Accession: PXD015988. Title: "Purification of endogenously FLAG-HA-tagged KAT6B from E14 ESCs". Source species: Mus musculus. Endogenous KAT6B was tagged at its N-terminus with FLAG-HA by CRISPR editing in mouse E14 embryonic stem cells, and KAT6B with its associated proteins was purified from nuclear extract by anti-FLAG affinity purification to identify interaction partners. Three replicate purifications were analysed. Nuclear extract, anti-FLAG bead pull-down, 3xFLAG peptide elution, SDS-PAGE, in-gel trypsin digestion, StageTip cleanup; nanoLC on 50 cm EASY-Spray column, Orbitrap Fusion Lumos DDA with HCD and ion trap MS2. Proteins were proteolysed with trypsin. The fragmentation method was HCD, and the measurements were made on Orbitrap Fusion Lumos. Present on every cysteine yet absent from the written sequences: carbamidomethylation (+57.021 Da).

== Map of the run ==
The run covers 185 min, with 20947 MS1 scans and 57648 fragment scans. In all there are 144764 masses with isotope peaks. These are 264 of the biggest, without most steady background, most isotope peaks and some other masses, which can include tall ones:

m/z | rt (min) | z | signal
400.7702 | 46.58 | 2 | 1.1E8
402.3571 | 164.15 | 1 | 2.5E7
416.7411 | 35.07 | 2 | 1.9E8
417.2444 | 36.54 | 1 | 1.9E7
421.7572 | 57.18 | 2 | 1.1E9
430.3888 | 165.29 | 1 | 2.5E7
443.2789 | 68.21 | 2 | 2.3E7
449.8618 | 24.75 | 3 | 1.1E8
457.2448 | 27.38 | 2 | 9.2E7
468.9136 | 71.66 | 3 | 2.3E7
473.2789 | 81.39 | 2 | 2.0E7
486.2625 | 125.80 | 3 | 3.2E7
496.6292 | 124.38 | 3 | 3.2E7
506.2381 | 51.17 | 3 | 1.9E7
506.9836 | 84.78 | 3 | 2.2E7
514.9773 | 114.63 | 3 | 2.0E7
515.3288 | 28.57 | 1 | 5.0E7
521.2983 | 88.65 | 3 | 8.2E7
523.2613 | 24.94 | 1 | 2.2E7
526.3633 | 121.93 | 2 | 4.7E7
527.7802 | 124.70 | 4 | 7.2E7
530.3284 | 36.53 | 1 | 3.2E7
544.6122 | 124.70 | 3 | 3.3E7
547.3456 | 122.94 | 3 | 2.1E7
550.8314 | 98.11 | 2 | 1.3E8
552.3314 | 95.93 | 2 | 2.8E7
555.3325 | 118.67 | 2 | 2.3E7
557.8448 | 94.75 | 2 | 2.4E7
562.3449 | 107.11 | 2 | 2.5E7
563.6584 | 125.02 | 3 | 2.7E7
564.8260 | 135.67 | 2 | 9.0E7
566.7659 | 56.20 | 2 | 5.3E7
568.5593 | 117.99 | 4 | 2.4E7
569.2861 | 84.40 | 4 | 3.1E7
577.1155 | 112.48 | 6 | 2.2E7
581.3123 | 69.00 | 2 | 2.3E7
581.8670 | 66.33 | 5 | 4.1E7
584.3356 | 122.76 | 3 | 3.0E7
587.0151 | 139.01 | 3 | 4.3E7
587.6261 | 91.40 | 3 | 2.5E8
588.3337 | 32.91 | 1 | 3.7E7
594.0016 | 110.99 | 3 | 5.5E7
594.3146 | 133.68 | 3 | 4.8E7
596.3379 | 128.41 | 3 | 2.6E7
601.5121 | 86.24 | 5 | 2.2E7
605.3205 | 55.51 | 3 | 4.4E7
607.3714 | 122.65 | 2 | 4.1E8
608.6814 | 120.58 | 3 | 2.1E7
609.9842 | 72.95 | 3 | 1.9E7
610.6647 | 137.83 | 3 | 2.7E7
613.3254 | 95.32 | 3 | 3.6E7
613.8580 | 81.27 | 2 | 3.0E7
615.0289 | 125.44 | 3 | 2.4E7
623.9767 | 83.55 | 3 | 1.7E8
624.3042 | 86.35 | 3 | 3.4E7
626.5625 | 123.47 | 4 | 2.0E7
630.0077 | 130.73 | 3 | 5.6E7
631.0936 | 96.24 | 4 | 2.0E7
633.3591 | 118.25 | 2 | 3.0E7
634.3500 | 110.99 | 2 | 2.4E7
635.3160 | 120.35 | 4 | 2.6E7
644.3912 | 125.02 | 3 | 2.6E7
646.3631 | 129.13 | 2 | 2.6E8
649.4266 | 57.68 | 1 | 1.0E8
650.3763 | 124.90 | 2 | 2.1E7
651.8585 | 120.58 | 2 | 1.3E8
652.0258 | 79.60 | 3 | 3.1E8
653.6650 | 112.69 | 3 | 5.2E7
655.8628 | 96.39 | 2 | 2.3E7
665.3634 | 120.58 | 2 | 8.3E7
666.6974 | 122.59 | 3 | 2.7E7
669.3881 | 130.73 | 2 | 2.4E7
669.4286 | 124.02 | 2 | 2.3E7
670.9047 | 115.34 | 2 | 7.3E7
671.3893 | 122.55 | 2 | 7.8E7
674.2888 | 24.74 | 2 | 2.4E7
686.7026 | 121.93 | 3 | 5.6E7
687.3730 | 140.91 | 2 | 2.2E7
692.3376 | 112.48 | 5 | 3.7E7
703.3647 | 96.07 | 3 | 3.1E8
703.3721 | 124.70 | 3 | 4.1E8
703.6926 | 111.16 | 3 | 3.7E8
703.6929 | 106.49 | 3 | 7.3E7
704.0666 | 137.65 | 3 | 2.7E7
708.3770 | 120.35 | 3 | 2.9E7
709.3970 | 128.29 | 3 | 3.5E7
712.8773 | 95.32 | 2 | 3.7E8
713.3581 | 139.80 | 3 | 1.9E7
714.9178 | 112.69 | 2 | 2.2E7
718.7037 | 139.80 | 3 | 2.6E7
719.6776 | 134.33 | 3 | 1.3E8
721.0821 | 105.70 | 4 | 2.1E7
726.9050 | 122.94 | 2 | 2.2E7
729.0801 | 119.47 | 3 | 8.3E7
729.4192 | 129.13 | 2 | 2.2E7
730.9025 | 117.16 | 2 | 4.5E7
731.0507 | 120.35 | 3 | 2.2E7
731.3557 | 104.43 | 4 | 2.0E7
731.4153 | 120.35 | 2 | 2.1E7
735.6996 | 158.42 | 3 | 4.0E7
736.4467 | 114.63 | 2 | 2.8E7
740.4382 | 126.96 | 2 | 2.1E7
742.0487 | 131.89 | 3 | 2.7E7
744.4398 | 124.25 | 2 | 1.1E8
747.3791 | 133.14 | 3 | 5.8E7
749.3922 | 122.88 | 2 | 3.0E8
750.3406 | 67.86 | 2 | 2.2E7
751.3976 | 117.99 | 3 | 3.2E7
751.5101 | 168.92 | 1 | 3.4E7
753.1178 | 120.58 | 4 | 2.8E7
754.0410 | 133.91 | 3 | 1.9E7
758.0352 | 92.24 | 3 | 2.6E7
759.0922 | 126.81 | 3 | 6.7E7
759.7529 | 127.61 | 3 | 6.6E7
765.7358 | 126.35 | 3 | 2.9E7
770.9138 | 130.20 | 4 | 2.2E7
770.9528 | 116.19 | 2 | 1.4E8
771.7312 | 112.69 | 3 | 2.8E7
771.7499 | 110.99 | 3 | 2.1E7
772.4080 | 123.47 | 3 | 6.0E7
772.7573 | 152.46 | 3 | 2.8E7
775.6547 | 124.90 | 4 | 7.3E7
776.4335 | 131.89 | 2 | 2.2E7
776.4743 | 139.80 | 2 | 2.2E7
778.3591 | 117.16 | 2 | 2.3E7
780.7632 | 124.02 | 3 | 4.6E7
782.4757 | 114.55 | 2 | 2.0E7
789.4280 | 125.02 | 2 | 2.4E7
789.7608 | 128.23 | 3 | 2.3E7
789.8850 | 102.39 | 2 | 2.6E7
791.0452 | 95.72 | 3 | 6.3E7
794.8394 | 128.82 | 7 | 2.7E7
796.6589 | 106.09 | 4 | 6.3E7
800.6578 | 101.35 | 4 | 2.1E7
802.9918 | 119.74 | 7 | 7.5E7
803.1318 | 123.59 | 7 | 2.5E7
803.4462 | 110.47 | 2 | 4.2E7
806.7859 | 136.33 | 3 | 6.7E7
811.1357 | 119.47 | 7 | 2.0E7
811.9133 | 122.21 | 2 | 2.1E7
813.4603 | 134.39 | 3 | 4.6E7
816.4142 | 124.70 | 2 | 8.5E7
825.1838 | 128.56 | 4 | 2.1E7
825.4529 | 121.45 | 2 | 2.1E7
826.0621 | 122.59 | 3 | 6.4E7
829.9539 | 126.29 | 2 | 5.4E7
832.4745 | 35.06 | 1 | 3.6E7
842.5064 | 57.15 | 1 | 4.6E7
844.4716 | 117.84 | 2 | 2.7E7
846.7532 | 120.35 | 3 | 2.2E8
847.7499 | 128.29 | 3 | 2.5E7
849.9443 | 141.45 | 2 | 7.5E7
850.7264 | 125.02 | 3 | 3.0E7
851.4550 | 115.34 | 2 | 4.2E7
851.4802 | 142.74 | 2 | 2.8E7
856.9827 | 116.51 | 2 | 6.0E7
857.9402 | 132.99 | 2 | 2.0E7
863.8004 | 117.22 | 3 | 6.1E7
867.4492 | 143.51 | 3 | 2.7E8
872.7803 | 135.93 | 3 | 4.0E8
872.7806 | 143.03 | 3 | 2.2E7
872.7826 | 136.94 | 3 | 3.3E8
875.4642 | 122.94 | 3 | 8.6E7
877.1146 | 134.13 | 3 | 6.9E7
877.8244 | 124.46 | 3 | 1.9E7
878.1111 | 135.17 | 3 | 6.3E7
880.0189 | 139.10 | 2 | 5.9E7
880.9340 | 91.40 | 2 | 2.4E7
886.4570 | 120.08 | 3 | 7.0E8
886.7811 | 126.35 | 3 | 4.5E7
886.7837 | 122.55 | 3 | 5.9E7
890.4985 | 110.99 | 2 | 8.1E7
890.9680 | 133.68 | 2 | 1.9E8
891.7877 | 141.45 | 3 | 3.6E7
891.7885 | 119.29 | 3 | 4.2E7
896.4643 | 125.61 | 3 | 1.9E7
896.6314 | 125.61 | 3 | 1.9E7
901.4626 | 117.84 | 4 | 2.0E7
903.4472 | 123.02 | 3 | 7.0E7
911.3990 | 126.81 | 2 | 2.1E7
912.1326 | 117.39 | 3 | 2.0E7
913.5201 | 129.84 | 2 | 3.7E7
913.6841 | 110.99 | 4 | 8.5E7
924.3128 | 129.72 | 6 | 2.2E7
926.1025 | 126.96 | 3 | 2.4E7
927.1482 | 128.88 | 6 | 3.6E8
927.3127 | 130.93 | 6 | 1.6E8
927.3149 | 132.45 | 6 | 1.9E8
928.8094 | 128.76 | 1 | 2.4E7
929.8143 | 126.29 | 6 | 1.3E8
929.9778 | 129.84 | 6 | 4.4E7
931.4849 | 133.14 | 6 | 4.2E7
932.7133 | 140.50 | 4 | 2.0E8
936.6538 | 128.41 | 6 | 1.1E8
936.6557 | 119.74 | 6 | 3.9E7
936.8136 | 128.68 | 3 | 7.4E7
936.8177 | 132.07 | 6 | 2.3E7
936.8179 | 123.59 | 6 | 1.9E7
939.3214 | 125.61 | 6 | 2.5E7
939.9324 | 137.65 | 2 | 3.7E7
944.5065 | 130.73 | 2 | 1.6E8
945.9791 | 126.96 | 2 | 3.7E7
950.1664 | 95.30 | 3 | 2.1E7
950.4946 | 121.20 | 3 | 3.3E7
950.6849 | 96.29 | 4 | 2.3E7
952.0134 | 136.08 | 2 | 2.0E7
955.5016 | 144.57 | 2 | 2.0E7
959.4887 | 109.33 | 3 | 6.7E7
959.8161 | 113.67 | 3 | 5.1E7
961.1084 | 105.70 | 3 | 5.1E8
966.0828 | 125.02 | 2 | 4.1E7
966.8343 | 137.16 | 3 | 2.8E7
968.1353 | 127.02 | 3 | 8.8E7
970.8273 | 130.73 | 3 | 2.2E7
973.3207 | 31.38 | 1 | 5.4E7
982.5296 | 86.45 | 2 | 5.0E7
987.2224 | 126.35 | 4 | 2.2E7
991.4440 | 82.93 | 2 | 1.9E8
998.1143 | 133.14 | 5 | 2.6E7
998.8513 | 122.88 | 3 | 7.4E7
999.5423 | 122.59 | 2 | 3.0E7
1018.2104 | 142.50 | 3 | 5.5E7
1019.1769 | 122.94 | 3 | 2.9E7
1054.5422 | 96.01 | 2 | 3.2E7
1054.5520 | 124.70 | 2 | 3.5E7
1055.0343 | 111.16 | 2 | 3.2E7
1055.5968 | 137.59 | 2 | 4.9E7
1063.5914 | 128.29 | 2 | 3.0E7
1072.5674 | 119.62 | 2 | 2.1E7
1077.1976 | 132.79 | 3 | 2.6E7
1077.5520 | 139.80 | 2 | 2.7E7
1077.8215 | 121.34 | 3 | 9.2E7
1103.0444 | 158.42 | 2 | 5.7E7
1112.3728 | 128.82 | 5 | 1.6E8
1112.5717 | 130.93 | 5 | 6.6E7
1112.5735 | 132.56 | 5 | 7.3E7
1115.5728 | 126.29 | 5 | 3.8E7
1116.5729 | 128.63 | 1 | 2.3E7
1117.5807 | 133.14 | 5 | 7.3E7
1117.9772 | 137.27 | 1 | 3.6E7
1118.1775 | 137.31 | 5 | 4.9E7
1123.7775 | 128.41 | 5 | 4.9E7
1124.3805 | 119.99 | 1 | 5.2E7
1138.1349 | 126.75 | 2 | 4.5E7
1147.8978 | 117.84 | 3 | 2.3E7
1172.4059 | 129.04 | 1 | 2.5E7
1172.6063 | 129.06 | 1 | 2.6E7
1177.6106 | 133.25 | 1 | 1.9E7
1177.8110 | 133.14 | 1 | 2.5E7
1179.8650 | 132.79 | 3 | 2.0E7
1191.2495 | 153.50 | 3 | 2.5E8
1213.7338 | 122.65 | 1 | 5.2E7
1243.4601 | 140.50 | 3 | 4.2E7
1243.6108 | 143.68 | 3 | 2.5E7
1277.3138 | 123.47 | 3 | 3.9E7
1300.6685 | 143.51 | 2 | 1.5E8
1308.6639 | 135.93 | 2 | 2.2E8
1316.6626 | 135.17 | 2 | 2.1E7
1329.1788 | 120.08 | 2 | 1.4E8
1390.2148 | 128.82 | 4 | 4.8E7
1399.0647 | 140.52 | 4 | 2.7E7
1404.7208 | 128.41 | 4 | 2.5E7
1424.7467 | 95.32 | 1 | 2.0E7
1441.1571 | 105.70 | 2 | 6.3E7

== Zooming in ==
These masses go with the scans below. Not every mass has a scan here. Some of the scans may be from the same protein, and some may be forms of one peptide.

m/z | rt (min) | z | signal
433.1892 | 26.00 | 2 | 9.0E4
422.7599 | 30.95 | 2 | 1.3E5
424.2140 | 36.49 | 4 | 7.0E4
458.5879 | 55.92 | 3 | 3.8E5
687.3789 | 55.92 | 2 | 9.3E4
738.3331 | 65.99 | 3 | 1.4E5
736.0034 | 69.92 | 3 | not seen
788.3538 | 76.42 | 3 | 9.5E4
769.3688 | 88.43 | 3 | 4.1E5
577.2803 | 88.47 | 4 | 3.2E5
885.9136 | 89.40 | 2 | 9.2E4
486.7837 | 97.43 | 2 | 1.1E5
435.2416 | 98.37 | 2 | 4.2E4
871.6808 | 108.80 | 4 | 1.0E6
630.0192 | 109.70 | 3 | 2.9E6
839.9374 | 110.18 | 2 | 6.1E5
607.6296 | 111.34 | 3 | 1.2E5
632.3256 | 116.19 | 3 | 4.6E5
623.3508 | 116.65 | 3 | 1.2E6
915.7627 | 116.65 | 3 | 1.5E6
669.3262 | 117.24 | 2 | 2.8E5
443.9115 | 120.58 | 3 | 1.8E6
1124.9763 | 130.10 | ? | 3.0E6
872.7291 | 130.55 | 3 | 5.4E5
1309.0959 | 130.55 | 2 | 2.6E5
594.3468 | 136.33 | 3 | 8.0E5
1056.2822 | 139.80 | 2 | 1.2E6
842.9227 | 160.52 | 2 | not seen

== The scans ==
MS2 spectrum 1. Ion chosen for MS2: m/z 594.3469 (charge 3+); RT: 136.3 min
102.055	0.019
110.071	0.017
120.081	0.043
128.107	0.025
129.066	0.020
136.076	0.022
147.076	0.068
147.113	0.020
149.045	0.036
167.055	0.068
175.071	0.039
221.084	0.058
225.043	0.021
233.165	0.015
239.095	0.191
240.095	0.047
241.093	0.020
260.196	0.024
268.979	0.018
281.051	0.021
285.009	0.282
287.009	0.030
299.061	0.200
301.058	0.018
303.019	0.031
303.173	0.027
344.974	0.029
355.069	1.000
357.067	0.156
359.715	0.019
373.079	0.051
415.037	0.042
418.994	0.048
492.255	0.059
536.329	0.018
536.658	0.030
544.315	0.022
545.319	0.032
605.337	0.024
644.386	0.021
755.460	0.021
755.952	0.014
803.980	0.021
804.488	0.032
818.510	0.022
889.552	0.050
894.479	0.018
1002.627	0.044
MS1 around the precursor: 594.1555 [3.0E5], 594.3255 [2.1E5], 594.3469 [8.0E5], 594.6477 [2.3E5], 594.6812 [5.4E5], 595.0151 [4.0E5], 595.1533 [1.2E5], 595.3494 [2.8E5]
Best candidate: SSPGLSHILAALNIFLK
Estimated probability: 0.90
Protein: Serine-protein kinase ATM (Atm, Q62388)
Fragment annotation: 147.113 -> y1, 260.196 -> y2, 818.510 -> y7, 889.552 -> y8, 1002.627 -> y9, 755.460 -> y14 2+, 803.980 -> y15 2+, 536.329 -> y15 3+, 175.071 -> b2, 147.076 -> a2, 110.071 -> imm. H, 120.081 -> imm. F, 536.658 -> y15 3+ 13C, 804.488 -> y15 2+ 13C

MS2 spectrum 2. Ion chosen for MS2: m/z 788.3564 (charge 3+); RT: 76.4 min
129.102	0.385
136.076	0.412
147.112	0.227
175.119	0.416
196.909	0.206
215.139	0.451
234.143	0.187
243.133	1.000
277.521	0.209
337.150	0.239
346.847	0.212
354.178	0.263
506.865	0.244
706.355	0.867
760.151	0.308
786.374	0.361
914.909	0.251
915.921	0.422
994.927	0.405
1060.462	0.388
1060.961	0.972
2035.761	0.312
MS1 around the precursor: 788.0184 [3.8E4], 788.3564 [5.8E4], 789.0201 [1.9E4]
Best candidate: LEMCEQCPSVLDRPDEVER selected as M+1
Estimated probability: 0.90
Protein: Treslin (Ticrr, Q8BQ33)
Fragment annotation: 175.119 -> y1, 706.355 -> y12 2+, 786.374 -> y13 2+, 994.927 -> y16 2+, 1060.462 -> y17 2+, 243.133 -> b2, 215.139 -> a2, 1060.961 -> y17 2+ 13C

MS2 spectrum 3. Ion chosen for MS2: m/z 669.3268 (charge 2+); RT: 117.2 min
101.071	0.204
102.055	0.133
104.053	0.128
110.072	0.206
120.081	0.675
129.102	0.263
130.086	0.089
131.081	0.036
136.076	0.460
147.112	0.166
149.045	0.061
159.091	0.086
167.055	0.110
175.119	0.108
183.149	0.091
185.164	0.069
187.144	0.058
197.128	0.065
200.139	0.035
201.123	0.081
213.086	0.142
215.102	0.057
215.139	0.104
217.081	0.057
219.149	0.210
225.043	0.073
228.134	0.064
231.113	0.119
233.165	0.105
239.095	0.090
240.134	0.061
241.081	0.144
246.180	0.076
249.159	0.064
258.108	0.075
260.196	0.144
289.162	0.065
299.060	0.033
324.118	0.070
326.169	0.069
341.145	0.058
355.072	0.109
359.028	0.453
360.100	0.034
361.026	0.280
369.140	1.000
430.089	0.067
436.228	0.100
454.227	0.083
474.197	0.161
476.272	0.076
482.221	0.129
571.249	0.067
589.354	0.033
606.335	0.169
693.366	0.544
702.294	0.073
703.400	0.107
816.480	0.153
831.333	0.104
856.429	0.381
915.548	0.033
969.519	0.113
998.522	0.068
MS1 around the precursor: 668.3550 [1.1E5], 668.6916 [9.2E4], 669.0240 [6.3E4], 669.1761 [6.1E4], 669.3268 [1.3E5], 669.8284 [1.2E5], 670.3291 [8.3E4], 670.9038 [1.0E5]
Best candidate: [Gln->pyro-Glu]-QEQLYSGLFNR
Estimated probability: 0.99
Protein: SWI/SNF-related matrix-associated actin-dependent regulator of chromatin subfamily A containing DEAD/H box 1 (Smarcad1, Q04692)
Fragment annotation: 175.119 -> y1, 289.162 -> y2, 436.228 -> y3, 606.335 -> y5, 693.366 -> y6, 856.429 -> y7, 969.519 -> y8, 241.081 -> b2, 369.140 -> b3, 482.221 -> b4, 213.086 -> a2, 341.145 -> a3, 454.227 -> a4, 258.108 -> EQ internal, 101.071 -> imm. Q, 102.055 -> imm. E, 120.081 -> imm. F, 136.076 -> imm. Y

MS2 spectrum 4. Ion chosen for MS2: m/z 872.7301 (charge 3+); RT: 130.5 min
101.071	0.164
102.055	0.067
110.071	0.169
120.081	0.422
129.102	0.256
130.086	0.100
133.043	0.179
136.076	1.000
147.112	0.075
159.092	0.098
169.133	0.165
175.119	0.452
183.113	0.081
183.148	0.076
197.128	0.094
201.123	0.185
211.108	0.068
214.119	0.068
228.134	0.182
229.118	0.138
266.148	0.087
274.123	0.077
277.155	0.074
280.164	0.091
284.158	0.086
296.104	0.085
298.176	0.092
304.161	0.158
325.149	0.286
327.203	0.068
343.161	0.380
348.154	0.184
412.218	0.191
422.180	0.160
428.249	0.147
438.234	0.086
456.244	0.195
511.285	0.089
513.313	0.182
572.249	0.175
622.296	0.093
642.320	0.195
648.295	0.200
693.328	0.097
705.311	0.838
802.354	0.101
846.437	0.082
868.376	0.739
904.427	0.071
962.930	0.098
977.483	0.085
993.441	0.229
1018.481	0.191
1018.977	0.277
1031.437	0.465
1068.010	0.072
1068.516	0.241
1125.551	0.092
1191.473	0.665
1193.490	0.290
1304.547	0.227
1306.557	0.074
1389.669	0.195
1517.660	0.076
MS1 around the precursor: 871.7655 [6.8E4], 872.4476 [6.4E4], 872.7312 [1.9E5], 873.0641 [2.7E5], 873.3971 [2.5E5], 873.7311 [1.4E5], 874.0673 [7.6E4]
Best candidate: EVNLWCPSLNVLCYYGSQEER
Estimated probability: 0.99
Protein: SWI/SNF-related matrix-associated actin-dependent regulator of chromatin subfamily A containing DEAD/H box 1 (Smarcad1, Q04692)
Fragment annotation: 175.119 -> y1, 304.161 -> y2, 648.295 -> y5, 705.311 -> y6, 868.376 -> y7, 1031.437 -> y8, 1191.473 -> y9, 1304.547 -> y10, 1517.660 -> y12, 229.118 -> b2, 343.161 -> b3, 456.244 -> b4, 642.320 -> b5, 802.354 -> b6, 211.108 -> b2-H2O, 325.149 -> b3-H2O, 438.234 -> b4-H2O, 102.055 -> a1, 201.123 -> a2, 428.249 -> a4, 214.119 -> VN internal, 228.134 -> NL internal, 274.123 -> LC internal, 280.164 -> PSL-H2O internal, 298.176 -> PSL internal, 327.203 -> VNL internal, 412.218 -> PSLN internal, 511.285 -> PSLNV internal, 101.071 -> imm. Q, 133.043 -> imm. C(cam), 136.076 -> imm. Y, 159.092 -> imm. W

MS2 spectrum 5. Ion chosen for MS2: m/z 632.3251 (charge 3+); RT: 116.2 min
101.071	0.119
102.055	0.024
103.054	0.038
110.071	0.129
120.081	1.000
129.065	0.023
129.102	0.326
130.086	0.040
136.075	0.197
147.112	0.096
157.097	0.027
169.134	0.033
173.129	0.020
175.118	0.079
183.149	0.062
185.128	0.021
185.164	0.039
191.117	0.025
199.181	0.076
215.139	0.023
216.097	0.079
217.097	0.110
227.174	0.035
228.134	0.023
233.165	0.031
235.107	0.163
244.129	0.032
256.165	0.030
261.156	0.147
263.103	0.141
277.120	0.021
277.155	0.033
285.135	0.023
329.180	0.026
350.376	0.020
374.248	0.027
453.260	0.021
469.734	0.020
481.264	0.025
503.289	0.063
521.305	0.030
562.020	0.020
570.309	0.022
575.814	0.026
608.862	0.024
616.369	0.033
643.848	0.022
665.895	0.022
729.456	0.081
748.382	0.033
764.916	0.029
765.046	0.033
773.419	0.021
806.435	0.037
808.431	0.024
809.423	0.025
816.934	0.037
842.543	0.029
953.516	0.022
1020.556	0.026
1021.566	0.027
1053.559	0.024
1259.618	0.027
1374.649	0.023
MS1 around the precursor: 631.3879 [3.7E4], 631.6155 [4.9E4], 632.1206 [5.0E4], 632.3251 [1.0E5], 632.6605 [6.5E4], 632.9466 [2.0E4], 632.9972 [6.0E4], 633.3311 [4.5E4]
Best candidate: FDSQLFHTIGVEFLNK
Estimated probability: 0.90
Protein: Ras-related protein Rab-9A (Rab9a, Q9R0M6)
Fragment annotation: 147.112 -> y1, 261.156 -> y2, 521.305 -> y4, 806.435 -> y7, 1020.556 -> y9, 773.419 -> y13 2+, 816.934 -> y14 2+, 263.103 -> b2, 1374.649 -> b12, 129.102 -> y1-H2O, 130.086 -> y1-NH3, 244.129 -> y2-NH3, 570.309 -> y10-H2O 2+, 643.848 -> y11-H2O 2+, 764.916 -> y13-NH3 2+, 808.431 -> y14-NH3 2+, 235.107 -> a2, 157.097 -> GV internal, 215.139 -> TI internal, 216.097 -> SQ internal, 228.134 -> LN internal, 285.135 -> FH internal, 329.180 -> SQL internal, 101.071 -> imm. Q, 102.055 -> imm. E, 110.071 -> imm. H, 120.081 -> imm. F, 1021.566 -> y9 13C
Another precursor seems to contribute: AAIYLLISQLR, 2+, precursor 630.89. Ions: 175.118 -> y1, 256.165 -> b3, 503.289 -> y4, 616.369 -> y5, 729.456 -> y6, 842.543 -> y7

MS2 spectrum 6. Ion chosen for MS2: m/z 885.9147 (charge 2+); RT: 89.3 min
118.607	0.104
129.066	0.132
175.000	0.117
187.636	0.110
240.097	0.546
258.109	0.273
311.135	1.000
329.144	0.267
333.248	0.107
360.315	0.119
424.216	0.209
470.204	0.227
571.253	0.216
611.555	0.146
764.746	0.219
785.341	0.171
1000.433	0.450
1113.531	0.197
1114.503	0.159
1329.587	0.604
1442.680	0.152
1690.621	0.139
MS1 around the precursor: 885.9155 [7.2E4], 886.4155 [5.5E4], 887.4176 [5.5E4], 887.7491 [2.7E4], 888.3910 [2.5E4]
Best candidate: EQALSELSQDVTCYK
Estimated probability: 0.99
Protein: Kinesin-like protein KIF20B (Kif20b, Q80WE4)
Fragment annotation: 470.204 -> y3, 571.253 -> y4, 785.341 -> y6, 1000.433 -> y8, 1113.531 -> y9, 1329.587 -> y11, 1442.680 -> y12, 258.109 -> b2, 329.144 -> b3, 240.097 -> b2-H2O, 311.135 -> b3-H2O, 424.216 -> b4-H2O

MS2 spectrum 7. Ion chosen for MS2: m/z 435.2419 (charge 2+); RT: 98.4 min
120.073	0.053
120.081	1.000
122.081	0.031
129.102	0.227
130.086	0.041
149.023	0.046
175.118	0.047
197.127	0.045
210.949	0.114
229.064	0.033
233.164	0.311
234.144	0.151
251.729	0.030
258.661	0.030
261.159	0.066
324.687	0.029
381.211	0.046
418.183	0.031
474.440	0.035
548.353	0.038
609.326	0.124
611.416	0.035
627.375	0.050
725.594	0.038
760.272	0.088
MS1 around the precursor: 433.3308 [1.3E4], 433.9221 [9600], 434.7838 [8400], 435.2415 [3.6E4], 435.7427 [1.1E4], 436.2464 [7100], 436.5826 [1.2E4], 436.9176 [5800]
Best candidate: FLDLFSK
Estimated probability: 0.85
Not ruled out: something else (0.15)
Protein: Serine-protein kinase ATM (Atm, Q62388)
Fragment annotation: 234.144 -> y2, 381.211 -> y3, 609.326 -> y5, 261.159 -> b2, 129.102 -> y1-H2O, 130.086 -> y1-NH3, 233.164 -> a2, 120.081 -> imm. F

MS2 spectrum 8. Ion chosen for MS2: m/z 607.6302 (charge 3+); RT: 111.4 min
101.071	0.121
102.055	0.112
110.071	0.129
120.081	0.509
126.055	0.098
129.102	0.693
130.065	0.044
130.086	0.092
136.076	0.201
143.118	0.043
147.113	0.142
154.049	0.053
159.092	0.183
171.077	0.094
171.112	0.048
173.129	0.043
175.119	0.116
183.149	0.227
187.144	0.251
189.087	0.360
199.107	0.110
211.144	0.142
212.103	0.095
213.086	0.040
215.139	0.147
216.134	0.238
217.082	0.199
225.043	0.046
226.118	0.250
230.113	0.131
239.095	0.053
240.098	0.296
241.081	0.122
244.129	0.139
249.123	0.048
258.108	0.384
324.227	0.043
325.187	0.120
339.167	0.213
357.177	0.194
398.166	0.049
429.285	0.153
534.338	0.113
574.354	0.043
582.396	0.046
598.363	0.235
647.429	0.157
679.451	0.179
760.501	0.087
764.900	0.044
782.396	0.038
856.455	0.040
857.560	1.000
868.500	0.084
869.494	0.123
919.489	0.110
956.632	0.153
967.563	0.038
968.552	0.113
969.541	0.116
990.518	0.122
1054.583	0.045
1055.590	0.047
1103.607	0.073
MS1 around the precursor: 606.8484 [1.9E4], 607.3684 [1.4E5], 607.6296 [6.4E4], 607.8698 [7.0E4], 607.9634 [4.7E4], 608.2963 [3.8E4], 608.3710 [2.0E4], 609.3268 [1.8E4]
Best candidate: SEEADWLATELDKWK
Estimated probability: 0.90
Protein: Kinesin-like protein KIF20B (Kif20b, Q80WE4)
Fragment annotation: 147.113 -> y1, 919.489 -> y7, 990.518 -> y8, 1103.607 -> y9, 217.082 -> b2, 129.102 -> y1-H2O, 130.086 -> y1-NH3, 189.087 -> a2, 102.055 -> imm. E, 159.092 -> imm. W

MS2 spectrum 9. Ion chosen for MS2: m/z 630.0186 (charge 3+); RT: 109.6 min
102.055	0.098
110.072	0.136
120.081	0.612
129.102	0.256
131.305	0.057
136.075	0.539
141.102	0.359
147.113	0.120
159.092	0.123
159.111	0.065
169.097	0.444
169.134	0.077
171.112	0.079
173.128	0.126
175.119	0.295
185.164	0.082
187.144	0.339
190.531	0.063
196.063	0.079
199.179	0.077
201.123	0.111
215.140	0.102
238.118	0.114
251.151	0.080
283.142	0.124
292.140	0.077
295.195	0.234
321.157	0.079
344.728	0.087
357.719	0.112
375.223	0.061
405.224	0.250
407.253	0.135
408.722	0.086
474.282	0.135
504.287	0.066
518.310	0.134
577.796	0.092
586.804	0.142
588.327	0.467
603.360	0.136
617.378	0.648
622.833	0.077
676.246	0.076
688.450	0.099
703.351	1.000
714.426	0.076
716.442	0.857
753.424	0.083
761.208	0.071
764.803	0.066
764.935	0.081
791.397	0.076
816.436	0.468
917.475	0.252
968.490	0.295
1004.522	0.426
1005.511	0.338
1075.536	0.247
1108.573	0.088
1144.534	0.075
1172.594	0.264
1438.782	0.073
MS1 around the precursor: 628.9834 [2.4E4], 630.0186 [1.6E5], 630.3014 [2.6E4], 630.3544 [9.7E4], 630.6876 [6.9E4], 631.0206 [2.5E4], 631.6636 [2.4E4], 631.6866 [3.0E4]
Best candidate: GPHLIVVPASTIDNWLR
Estimated probability: 0.99
Protein: SWI/SNF-related matrix-associated actin-dependent regulator of chromatin subfamily A containing DEAD/H box 1 (Smarcad1, Q04692)
Fragment annotation: 175.119 -> y1, 474.282 -> y3, 588.327 -> y4, 703.351 -> y5, 816.436 -> y6, 408.722 -> y6 2+, 917.475 -> y7, 1004.522 -> y8, 1075.536 -> y9, 1172.594 -> y10, 586.804 -> y10 2+, 292.140 -> b3, 405.224 -> b4, 518.310 -> b5, 617.378 -> b6, 716.442 -> b7, 407.253 -> b8 2+, 577.796 -> y10-H2O 2+, 688.450 -> a7, 141.102 -> PA-CO internal, 169.097 -> PA internal, 187.144 -> TI-CO internal, 215.140 -> TI internal, 251.151 -> HL internal, 110.072 -> imm. H, 159.092 -> imm. W

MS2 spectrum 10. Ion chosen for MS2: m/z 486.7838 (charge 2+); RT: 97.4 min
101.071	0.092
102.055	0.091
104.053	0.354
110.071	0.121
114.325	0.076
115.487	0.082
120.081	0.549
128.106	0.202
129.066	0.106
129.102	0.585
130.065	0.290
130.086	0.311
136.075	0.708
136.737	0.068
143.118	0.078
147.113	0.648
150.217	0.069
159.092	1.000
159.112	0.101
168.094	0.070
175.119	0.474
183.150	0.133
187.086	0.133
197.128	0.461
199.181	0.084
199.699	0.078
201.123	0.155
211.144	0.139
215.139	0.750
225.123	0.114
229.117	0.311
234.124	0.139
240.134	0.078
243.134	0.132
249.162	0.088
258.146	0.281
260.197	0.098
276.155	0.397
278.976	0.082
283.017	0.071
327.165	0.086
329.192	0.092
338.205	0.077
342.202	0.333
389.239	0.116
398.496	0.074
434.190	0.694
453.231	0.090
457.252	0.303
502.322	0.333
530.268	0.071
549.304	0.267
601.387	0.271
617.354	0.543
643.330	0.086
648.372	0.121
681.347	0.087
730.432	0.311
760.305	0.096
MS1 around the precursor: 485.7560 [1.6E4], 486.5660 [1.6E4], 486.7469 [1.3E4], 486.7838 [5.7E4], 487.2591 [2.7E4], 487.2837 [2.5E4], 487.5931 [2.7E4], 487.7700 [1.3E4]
Best candidate: ELLDLIEK
Estimated probability: 0.99
Protein: Kinesin-like protein KIF20B (Kif20b, Q80WE4)
Fragment annotation: 147.113 -> y1, 276.155 -> y2, 389.239 -> y3, 502.322 -> y4, 617.354 -> y5, 730.432 -> y6, 243.134 -> b2, 129.102 -> y1-H2O, 130.086 -> y1-NH3, 258.146 -> y2-H2O, 225.123 -> b2-H2O, 338.205 -> b3-H2O, 453.231 -> b4-H2O, 102.055 -> a1, 215.139 -> a2, 342.202 -> LLD internal

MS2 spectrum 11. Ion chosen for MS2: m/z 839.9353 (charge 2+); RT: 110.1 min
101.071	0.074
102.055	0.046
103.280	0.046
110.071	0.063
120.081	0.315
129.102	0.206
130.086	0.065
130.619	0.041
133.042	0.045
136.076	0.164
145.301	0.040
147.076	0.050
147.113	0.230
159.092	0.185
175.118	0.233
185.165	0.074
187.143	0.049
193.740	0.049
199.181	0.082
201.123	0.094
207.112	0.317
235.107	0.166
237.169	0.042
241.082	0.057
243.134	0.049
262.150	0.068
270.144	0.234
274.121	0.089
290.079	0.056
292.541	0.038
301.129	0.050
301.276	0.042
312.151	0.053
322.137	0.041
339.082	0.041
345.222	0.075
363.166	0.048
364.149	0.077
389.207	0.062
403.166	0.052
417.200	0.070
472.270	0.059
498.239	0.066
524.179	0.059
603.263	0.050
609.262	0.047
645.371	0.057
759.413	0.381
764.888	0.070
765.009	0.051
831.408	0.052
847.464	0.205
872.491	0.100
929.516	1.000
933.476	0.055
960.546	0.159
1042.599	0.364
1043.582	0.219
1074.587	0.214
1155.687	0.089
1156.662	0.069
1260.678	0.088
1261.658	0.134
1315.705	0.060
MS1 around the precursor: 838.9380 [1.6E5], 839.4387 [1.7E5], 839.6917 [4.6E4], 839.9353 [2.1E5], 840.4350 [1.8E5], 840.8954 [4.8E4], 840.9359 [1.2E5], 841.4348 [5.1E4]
Best candidate: SFECLLGLNSNVGIR
Estimated probability: 0.99
Protein: Origin recognition complex subunit 6 (Orc6, Q9WUJ8)
Fragment annotation: 175.118 -> y1, 345.222 -> y3, 645.371 -> y6, 759.413 -> y7, 872.491 -> y8, 929.516 -> y9, 1042.599 -> y10, 1155.687 -> y11, 1315.705 -> y12, 235.107 -> b2, 364.149 -> b3, 524.179 -> b4, 207.112 -> a2, 831.408 -> prec-NH3 2+, 274.121 -> CL internal, 290.079 -> EC internal, 403.166 -> ECL internal, 102.055 -> imm. E, 120.081 -> imm. F, 133.042 -> imm. C(cam)

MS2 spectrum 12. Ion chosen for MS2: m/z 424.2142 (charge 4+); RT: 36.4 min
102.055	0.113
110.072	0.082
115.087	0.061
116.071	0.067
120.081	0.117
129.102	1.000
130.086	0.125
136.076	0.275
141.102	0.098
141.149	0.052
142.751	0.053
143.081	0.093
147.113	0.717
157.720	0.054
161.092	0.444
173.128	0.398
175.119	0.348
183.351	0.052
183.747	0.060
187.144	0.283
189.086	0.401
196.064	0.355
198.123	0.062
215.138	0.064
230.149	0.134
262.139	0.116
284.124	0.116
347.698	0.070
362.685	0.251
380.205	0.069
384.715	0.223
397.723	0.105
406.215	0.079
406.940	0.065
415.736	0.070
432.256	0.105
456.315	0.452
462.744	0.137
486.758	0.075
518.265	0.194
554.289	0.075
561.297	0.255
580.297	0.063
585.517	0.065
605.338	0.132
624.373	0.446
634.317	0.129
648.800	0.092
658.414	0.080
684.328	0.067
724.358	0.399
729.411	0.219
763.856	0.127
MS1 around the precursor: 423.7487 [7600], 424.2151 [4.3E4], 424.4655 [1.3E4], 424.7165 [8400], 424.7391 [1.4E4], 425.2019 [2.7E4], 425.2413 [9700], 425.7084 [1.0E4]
Best candidate: TKPADEQSIYEKER
Estimated probability: 0.99
Protein: SWI/SNF-related matrix-associated actin-dependent regulator of chromatin subfamily A containing DEAD/H box 1 (Smarcad1, Q04692)
Fragment annotation: 175.119 -> y1, 432.256 -> y3, 561.297 -> y4, 724.358 -> y5, 362.685 -> y5 2+, 462.744 -> y7 2+, 648.800 -> y10 2+, 684.328 -> y11 2+, 230.149 -> b2, 518.265 -> y8-NH3 2+, 284.124 -> PAD internal, 102.055 -> imm. E, 136.076 -> imm. Y

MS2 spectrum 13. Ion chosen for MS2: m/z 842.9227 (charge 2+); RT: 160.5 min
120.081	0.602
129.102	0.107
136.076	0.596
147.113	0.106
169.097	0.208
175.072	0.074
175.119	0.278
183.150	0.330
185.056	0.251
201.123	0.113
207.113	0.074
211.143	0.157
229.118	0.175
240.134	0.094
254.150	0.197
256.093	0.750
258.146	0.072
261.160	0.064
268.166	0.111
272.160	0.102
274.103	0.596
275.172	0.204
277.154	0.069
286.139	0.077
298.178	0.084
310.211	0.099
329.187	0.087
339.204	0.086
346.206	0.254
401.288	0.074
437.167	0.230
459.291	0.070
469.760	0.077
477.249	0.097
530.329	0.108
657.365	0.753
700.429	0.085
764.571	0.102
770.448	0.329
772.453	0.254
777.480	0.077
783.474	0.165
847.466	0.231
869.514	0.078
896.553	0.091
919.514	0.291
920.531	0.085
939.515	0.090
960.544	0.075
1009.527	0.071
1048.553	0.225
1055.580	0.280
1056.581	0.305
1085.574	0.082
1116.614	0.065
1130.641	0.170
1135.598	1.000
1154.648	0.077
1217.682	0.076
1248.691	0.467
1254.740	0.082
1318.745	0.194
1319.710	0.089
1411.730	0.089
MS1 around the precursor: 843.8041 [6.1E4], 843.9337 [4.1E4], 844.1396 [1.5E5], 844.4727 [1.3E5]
Best candidate: DSAYLSEFLEEILR
Estimated probability: 0.99
Protein: Treslin (Ticrr, Q8BQ33)
Fragment annotation: 175.119 -> y1, 401.288 -> y3, 530.329 -> y4, 772.453 -> y6, 919.514 -> y7, 1048.553 -> y8, 1135.598 -> y9, 1248.691 -> y10, 1411.730 -> y11, 274.103 -> b3, 437.167 -> b4, 185.056 -> b2-H2O, 256.093 -> b3-H2O, 175.072 -> a2, 201.123 -> LS internal, 261.160 -> FL internal, 277.154 -> YL internal, 120.081 -> imm. F, 136.076 -> imm. Y
Another precursor seems to contribute: GTLM[Oxidation]ELGISPIVTSGLIMQLLAGAK, 3+, precursor 843.80. Ions: 147.113 -> y1, 272.160 -> b3, 275.172 -> y3, 346.206 -> y4, 459.291 -> y5

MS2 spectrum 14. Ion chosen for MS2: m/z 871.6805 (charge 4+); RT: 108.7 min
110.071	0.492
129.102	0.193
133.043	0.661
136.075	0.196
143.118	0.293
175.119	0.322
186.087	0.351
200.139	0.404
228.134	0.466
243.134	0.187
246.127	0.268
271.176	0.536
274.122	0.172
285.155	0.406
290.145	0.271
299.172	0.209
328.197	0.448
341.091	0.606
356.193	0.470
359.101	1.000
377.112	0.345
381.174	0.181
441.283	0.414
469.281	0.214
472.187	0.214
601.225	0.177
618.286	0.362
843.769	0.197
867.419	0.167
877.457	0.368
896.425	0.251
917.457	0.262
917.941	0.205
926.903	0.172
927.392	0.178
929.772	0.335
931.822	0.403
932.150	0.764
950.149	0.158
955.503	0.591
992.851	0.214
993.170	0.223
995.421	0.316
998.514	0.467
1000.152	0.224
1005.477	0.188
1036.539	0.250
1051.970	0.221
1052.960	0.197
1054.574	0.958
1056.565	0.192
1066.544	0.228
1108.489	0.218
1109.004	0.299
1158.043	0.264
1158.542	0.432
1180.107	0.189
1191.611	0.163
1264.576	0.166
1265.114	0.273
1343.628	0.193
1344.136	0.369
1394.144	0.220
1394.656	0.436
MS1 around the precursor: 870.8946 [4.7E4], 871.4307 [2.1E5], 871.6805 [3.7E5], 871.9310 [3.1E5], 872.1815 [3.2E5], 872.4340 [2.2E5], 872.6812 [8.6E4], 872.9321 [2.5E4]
Best candidate: AGGLGINLTSANVVILHDIDCNPYNDKQAEDR selected as M+1
Estimated probability: 0.95
Protein: SWI/SNF-related matrix-associated actin-dependent regulator of chromatin subfamily A containing DEAD/H box 1 (Smarcad1, Q04692)
Fragment annotation: 175.119 -> y1, 290.145 -> y2, 618.286 -> y5, 926.903 -> y15 2+, 995.421 -> y16 2+, 1051.970 -> y17 2+, 1108.489 -> y18 2+, 1158.043 -> y19 2+, 1264.576 -> y21 2+, 1343.628 -> y23 2+, 1394.144 -> y24 2+, 929.772 -> y24 3+, 1005.477 -> y26 3+, 186.087 -> b3, 299.172 -> b4, 356.193 -> b5, 469.281 -> b6, 955.503 -> b11, 998.514 -> b28 3+, 271.176 -> a4, 328.197 -> a5, 441.283 -> a6, 228.134 -> GGL internal, 285.155 -> GIN internal, 110.071 -> imm. H, 133.043 -> imm. C(cam), 136.075 -> imm. Y, 1158.542 -> y19 2+ 13C, 1344.136 -> y23 2+ 13C, 1394.656 -> y24 2+ 13C

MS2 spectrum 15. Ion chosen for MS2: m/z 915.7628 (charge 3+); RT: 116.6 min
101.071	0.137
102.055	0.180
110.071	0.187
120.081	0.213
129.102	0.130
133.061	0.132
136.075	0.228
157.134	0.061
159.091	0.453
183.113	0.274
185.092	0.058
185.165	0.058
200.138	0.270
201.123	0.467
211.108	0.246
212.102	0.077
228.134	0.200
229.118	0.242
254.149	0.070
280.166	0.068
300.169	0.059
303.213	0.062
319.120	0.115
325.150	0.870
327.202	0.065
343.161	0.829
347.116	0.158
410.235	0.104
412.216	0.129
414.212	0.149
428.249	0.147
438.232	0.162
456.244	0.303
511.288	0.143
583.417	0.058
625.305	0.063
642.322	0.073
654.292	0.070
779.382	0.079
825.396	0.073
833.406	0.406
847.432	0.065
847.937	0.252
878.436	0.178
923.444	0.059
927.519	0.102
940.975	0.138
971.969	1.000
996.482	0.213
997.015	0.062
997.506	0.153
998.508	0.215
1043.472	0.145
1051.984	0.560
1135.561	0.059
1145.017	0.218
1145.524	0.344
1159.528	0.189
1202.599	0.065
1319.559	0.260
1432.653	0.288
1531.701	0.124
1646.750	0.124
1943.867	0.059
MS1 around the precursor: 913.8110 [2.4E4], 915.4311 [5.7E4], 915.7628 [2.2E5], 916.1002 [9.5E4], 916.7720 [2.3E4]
Best candidate: EVNLWCPSLNVLCYYGSQEERK selected as M+1
Estimated probability: 0.99
Protein: SWI/SNF-related matrix-associated actin-dependent regulator of chromatin subfamily A containing DEAD/H box 1 (Smarcad1, Q04692)
Fragment annotation: 303.213 -> y2, 833.406 -> y7, 996.482 -> y8, 1159.528 -> y9, 1319.559 -> y10, 1432.653 -> y11, 1531.701 -> y12, 923.444 -> y15 2+, 971.969 -> y16 2+, 1051.984 -> y17 2+, 1145.017 -> y18 2+, 229.118 -> b2, 343.161 -> b3, 456.244 -> b4, 642.322 -> b5, 129.102 -> y1-H2O, 1043.472 -> y17-NH3 2+, 211.108 -> b2-H2O, 325.150 -> b3-H2O, 438.232 -> b4-H2O, 102.055 -> a1, 201.123 -> a2, 428.249 -> a4, 185.092 -> PS internal, 200.138 -> NL-CO internal, 228.134 -> NL internal, 300.169 -> LW internal, 319.120 -> WC-CO internal, 327.202 -> VNL internal, 347.116 -> WC internal, 412.216 -> PSLN internal, 414.212 -> NLW internal, 511.288 -> PSLNV internal, 101.071 -> imm. Q, 136.075 -> imm. Y, 159.091 -> imm. W, 1145.524 -> y18 2+ 13C

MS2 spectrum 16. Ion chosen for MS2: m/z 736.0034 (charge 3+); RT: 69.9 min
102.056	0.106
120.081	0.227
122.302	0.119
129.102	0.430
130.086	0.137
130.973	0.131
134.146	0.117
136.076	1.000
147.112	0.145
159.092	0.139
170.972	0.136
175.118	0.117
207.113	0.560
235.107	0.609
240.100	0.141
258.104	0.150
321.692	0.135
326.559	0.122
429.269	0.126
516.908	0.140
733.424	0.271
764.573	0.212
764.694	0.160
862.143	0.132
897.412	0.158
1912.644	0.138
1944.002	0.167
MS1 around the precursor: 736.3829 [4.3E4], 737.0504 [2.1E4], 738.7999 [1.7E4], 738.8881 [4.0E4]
Best candidate: no reliable match

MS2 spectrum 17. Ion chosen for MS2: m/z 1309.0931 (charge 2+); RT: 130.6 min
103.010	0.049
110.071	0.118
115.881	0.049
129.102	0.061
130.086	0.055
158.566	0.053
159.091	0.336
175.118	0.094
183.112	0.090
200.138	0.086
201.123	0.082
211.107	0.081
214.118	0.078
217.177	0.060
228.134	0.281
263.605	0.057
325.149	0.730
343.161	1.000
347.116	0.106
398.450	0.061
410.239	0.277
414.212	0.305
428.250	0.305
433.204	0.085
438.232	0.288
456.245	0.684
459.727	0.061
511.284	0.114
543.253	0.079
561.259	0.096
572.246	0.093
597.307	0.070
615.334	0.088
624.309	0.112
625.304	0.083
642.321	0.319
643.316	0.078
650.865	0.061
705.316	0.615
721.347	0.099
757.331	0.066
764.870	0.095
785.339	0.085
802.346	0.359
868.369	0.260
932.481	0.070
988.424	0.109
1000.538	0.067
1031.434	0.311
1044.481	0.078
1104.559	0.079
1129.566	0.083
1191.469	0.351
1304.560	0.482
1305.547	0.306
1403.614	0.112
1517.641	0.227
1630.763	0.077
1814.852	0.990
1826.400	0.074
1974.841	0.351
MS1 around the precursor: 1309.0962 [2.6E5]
Best candidate: EVNLWCPSLNVLCYYGSQEER selected as M+1
Estimated probability: 0.99
Protein: SWI/SNF-related matrix-associated actin-dependent regulator of chromatin subfamily A containing DEAD/H box 1 (Smarcad1, Q04692)
Fragment annotation: 175.118 -> y1, 433.204 -> y3, 561.259 -> y4, 705.316 -> y6, 868.369 -> y7, 1031.434 -> y8, 1191.469 -> y9, 1304.560 -> y10, 1403.614 -> y11, 1517.641 -> y12, 1630.763 -> y13, 1814.852 -> y15, 1974.841 -> y16, 343.161 -> b3, 456.245 -> b4, 642.321 -> b5, 802.346 -> b6, 543.253 -> y4-H2O, 211.107 -> b2-H2O, 325.149 -> b3-H2O, 438.232 -> b4-H2O, 624.309 -> b5-H2O, 625.304 -> b5-NH3, 785.339 -> b6-NH3, 201.123 -> a2, 428.250 -> a4, 200.138 -> NL-CO internal, 214.118 -> VN internal, 228.134 -> NL internal, 347.116 -> WC internal, 414.212 -> NLW internal, 511.284 -> PSLNV internal, 159.091 -> imm. W

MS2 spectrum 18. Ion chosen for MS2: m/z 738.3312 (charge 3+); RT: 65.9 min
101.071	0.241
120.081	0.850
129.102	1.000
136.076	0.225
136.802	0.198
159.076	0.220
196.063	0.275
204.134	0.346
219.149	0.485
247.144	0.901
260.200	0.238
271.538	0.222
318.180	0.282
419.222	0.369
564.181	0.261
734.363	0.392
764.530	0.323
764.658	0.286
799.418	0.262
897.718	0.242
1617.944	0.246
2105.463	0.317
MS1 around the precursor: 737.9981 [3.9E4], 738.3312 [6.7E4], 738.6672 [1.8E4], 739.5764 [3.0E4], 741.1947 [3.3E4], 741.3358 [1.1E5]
Best candidate: VFAEDQDVQCASQSEVTNGK selected as M+1
Estimated probability: 0.90
Protein: SWI/SNF-related matrix-associated actin-dependent regulator of chromatin subfamily A containing DEAD/H box 1 (Smarcad1, Q04692)
Fragment annotation: 204.134 -> y2, 419.222 -> y4, 734.363 -> y7, 247.144 -> b2, 318.180 -> b3, 129.102 -> y1-H2O, 219.149 -> a2, 159.076 -> AS internal, 101.071 -> imm. Q, 120.081 -> imm. F

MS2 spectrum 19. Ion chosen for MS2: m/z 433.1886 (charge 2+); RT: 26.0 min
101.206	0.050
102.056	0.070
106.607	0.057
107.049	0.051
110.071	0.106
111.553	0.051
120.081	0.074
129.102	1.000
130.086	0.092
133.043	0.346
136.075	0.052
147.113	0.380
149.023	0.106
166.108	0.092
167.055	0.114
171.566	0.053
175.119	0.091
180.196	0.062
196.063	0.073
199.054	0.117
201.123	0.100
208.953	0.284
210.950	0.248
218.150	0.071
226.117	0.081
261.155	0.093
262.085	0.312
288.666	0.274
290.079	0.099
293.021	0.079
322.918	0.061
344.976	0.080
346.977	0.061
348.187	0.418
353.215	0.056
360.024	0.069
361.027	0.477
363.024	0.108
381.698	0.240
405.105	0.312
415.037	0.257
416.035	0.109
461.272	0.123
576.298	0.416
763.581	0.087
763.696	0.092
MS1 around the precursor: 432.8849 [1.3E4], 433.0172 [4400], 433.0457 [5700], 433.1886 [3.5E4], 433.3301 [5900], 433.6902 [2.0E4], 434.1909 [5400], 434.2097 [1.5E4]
Best candidate: CEDISNK
Estimated probability: 0.99
Protein: SWI/SNF-related matrix-associated actin-dependent regulator of chromatin subfamily A containing DEAD/H box 1 (Smarcad1, Q04692)
Fragment annotation: 147.113 -> y1, 261.155 -> y2, 348.187 -> y3, 461.272 -> y4, 576.298 -> y5, 290.079 -> b2, 405.105 -> b3, 129.102 -> y1-H2O, 130.086 -> y1-NH3, 133.043 -> a1, 262.085 -> a2, 102.056 -> imm. E

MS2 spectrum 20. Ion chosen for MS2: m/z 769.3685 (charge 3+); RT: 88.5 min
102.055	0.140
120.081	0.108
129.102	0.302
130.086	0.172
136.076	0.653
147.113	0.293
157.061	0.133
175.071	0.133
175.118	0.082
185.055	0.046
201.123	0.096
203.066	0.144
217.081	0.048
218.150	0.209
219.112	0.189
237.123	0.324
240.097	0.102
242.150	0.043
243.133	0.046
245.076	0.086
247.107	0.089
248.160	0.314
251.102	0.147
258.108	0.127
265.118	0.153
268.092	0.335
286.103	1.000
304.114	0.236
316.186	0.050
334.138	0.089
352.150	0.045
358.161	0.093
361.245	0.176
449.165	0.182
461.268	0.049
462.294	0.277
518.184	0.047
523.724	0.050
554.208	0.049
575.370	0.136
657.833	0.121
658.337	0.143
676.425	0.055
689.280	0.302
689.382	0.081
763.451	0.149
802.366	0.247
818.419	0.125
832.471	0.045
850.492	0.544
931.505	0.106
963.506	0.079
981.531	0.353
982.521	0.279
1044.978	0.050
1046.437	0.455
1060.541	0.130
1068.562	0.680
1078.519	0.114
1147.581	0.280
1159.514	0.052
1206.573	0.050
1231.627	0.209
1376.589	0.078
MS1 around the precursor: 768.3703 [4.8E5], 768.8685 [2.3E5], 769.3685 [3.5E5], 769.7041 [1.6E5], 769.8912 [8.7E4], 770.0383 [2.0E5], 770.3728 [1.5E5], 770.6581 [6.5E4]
Best candidate: RNDSSELEDLSELEDLKDAK
Estimated probability: 0.99
Protein: SWI/SNF-related matrix-associated actin-dependent regulator of chromatin subfamily A containing DEAD/H box 1 (Smarcad1, Q04692)
Fragment annotation: 147.113 -> y1, 218.150 -> y2, 461.268 -> y4, 689.382 -> y6, 818.419 -> y7, 931.505 -> y8, 1060.541 -> y9, 1147.581 -> y10, 689.280 -> b6, 802.366 -> b7, 1046.437 -> b9, 523.724 -> b9 2+, 1159.514 -> b10, 1044.978 -> b18 2+, 129.102 -> y1-H2O, 130.086 -> y1-NH3, 201.123 -> y2-NH3, 358.161 -> LED internal, 102.055 -> imm. E
Another precursor seems to contribute: DSTYSMSSTLTLTK, 2+, precursor 767.87. Ions: 203.066 -> b2, 248.160 -> y2, 304.114 -> b3, 361.245 -> y3, 462.294 -> y4, 554.208 -> b5, 575.370 -> y5, 676.425 -> y6, 763.451 -> y7, 981.531 -> y9, 1068.562 -> y10, 1231.627 -> y11

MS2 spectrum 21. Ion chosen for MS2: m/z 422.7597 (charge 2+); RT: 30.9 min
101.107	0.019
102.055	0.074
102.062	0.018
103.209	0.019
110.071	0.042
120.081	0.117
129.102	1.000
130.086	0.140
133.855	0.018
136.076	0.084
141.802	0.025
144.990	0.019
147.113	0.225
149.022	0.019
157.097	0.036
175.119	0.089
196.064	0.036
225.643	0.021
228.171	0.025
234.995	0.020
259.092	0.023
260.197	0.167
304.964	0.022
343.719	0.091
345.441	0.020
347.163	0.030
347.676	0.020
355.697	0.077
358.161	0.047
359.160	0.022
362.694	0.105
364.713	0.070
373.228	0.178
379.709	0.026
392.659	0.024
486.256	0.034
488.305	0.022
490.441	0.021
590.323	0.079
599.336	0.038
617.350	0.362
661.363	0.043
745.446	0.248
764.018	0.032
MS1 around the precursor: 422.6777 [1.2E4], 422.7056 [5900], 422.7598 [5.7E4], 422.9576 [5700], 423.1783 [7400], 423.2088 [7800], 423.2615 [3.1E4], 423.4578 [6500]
Best candidate: VKEEVLK
Estimated probability: 0.99
Protein: SWI/SNF-related matrix-associated actin-dependent regulator of chromatin subfamily A containing DEAD/H box 1 (Smarcad1, Q04692)
Fragment annotation: 147.113 -> y1, 260.197 -> y2, 488.305 -> y4, 617.350 -> y5, 745.446 -> y6, 373.228 -> y6 2+, 228.171 -> b2, 486.256 -> b4, 129.102 -> y1-H2O, 130.086 -> y1-NH3, 599.336 -> y5-H2O, 364.713 -> y6-NH3 2+, 358.161 -> EEV internal, 101.107 -> imm. K, 102.055 -> imm. E

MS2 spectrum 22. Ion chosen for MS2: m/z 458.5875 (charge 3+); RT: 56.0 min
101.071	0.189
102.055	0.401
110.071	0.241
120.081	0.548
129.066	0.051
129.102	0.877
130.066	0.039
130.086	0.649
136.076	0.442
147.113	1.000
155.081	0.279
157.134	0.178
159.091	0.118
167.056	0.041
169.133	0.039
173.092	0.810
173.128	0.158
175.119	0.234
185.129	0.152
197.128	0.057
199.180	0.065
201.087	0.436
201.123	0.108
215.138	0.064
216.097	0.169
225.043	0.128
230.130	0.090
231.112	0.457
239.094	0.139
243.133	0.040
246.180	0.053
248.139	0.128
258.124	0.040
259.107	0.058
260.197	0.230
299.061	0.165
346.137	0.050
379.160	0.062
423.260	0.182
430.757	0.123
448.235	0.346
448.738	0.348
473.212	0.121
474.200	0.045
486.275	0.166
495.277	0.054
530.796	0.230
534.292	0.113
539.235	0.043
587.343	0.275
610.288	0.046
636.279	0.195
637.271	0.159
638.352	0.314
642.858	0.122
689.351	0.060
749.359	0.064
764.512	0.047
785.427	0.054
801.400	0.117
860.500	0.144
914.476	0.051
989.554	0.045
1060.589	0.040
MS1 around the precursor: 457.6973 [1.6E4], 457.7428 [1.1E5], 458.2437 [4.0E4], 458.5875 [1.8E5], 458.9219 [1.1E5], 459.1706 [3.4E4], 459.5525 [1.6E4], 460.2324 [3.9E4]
Best candidate: AELAETKEELIK
Estimated probability: 0.99
Protein: Kinesin-like protein KIF20B (Kif20b, Q80WE4)
Fragment annotation: 147.113 -> y1, 260.197 -> y2, 860.500 -> y7, 430.757 -> y7 2+, 989.554 -> y8, 495.277 -> y8 2+, 1060.589 -> y9, 530.796 -> y9 2+, 587.343 -> y10 2+, 201.087 -> b2, 129.102 -> y1-H2O, 130.086 -> y1-NH3, 486.275 -> y8-H2O 2+, 642.858 -> y11-H2O 2+, 173.092 -> a2, 102.055 -> imm. E

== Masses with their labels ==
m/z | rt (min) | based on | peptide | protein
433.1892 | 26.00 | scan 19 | CEDISNK | Smarcad1
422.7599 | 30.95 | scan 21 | VKEEVLK | Smarcad1
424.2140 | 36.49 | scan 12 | TKPADEQSIYEKER | Smarcad1
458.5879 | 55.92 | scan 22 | AELAETKEELIK | Kif20b
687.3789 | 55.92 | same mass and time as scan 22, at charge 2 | AELAETKEELIK | Kif20b
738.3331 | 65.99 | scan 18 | VFAEDQDVQCASQSEVTNGK selected as M+1 | Smarcad1
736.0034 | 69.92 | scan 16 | unknown | -
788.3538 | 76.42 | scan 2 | LEMCEQCPSVLDRPDEVER selected as M+1 | Ticrr
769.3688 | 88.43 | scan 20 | RNDSSELEDLSELEDLKDAK | Smarcad1
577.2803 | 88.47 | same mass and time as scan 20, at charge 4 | RNDSSELEDLSELEDLKDAK | Smarcad1
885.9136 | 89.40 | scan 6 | EQALSELSQDVTCYK | Kif20b
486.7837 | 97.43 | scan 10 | ELLDLIEK | Kif20b
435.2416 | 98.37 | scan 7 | FLDLFSK | Atm
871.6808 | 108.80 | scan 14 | AGGLGINLTSANVVILHDIDCNPYNDKQAEDR selected as M+1 | Smarcad1
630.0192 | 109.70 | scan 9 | GPHLIVVPASTIDNWLR | Smarcad1
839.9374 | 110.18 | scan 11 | SFECLLGLNSNVGIR | Orc6
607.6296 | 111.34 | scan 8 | SEEADWLATELDKWK | Kif20b
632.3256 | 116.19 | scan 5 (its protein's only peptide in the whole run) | FDSQLFHTIGVEFLNK | Rab9a (rests on one peptide)
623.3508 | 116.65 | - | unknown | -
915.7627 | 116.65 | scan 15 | EVNLWCPSLNVLCYYGSQEERK selected as M+1 | Smarcad1
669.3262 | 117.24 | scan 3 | [Gln->pyro-Glu]-QEQLYSGLFNR | Smarcad1
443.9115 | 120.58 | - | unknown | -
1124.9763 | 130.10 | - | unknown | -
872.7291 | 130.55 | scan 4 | EVNLWCPSLNVLCYYGSQEER | Smarcad1
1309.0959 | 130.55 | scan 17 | EVNLWCPSLNVLCYYGSQEER selected as M+1 | Smarcad1
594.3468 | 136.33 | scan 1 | SSPGLSHILAALNIFLK | Atm
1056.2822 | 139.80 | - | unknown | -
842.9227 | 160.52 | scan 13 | DSAYLSEFLEEILR | Ticrr

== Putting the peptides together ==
- Scans 1 and 7: 2 peptides of Serine-protein kinase ATM (Atm, Q62388). These scans cover residues 209-215 and 225-241 of its 3066 residues.
- Scans 2 and 13: 2 peptides of Treslin (Ticrr, Q8BQ33). These scans cover residues 727-745 and 762-775 of its 1889 residues.
- Scans 3, 4, 9, 12, 14, 15, 17, 18, 19, 20 and 21: 10 peptides of SWI/SNF-related matrix-associated actin-dependent regulator of chromatin subfamily A containing DEAD/H box 1 (Smarcad1, Q04692). These scans cover residues 141-160, 287-306, 457-463, 541-579, 689-702, 718-724, 742-752 and 926-957 of its 1021 residues.
- Scans 6, 8, 10 and 22: 4 peptides of Kinesin-like protein KIF20B (Kif20b, Q80WE4). These scans cover residues 573-580, 720-731, 1100-1114 and 1352-1366 of its 1774 residues.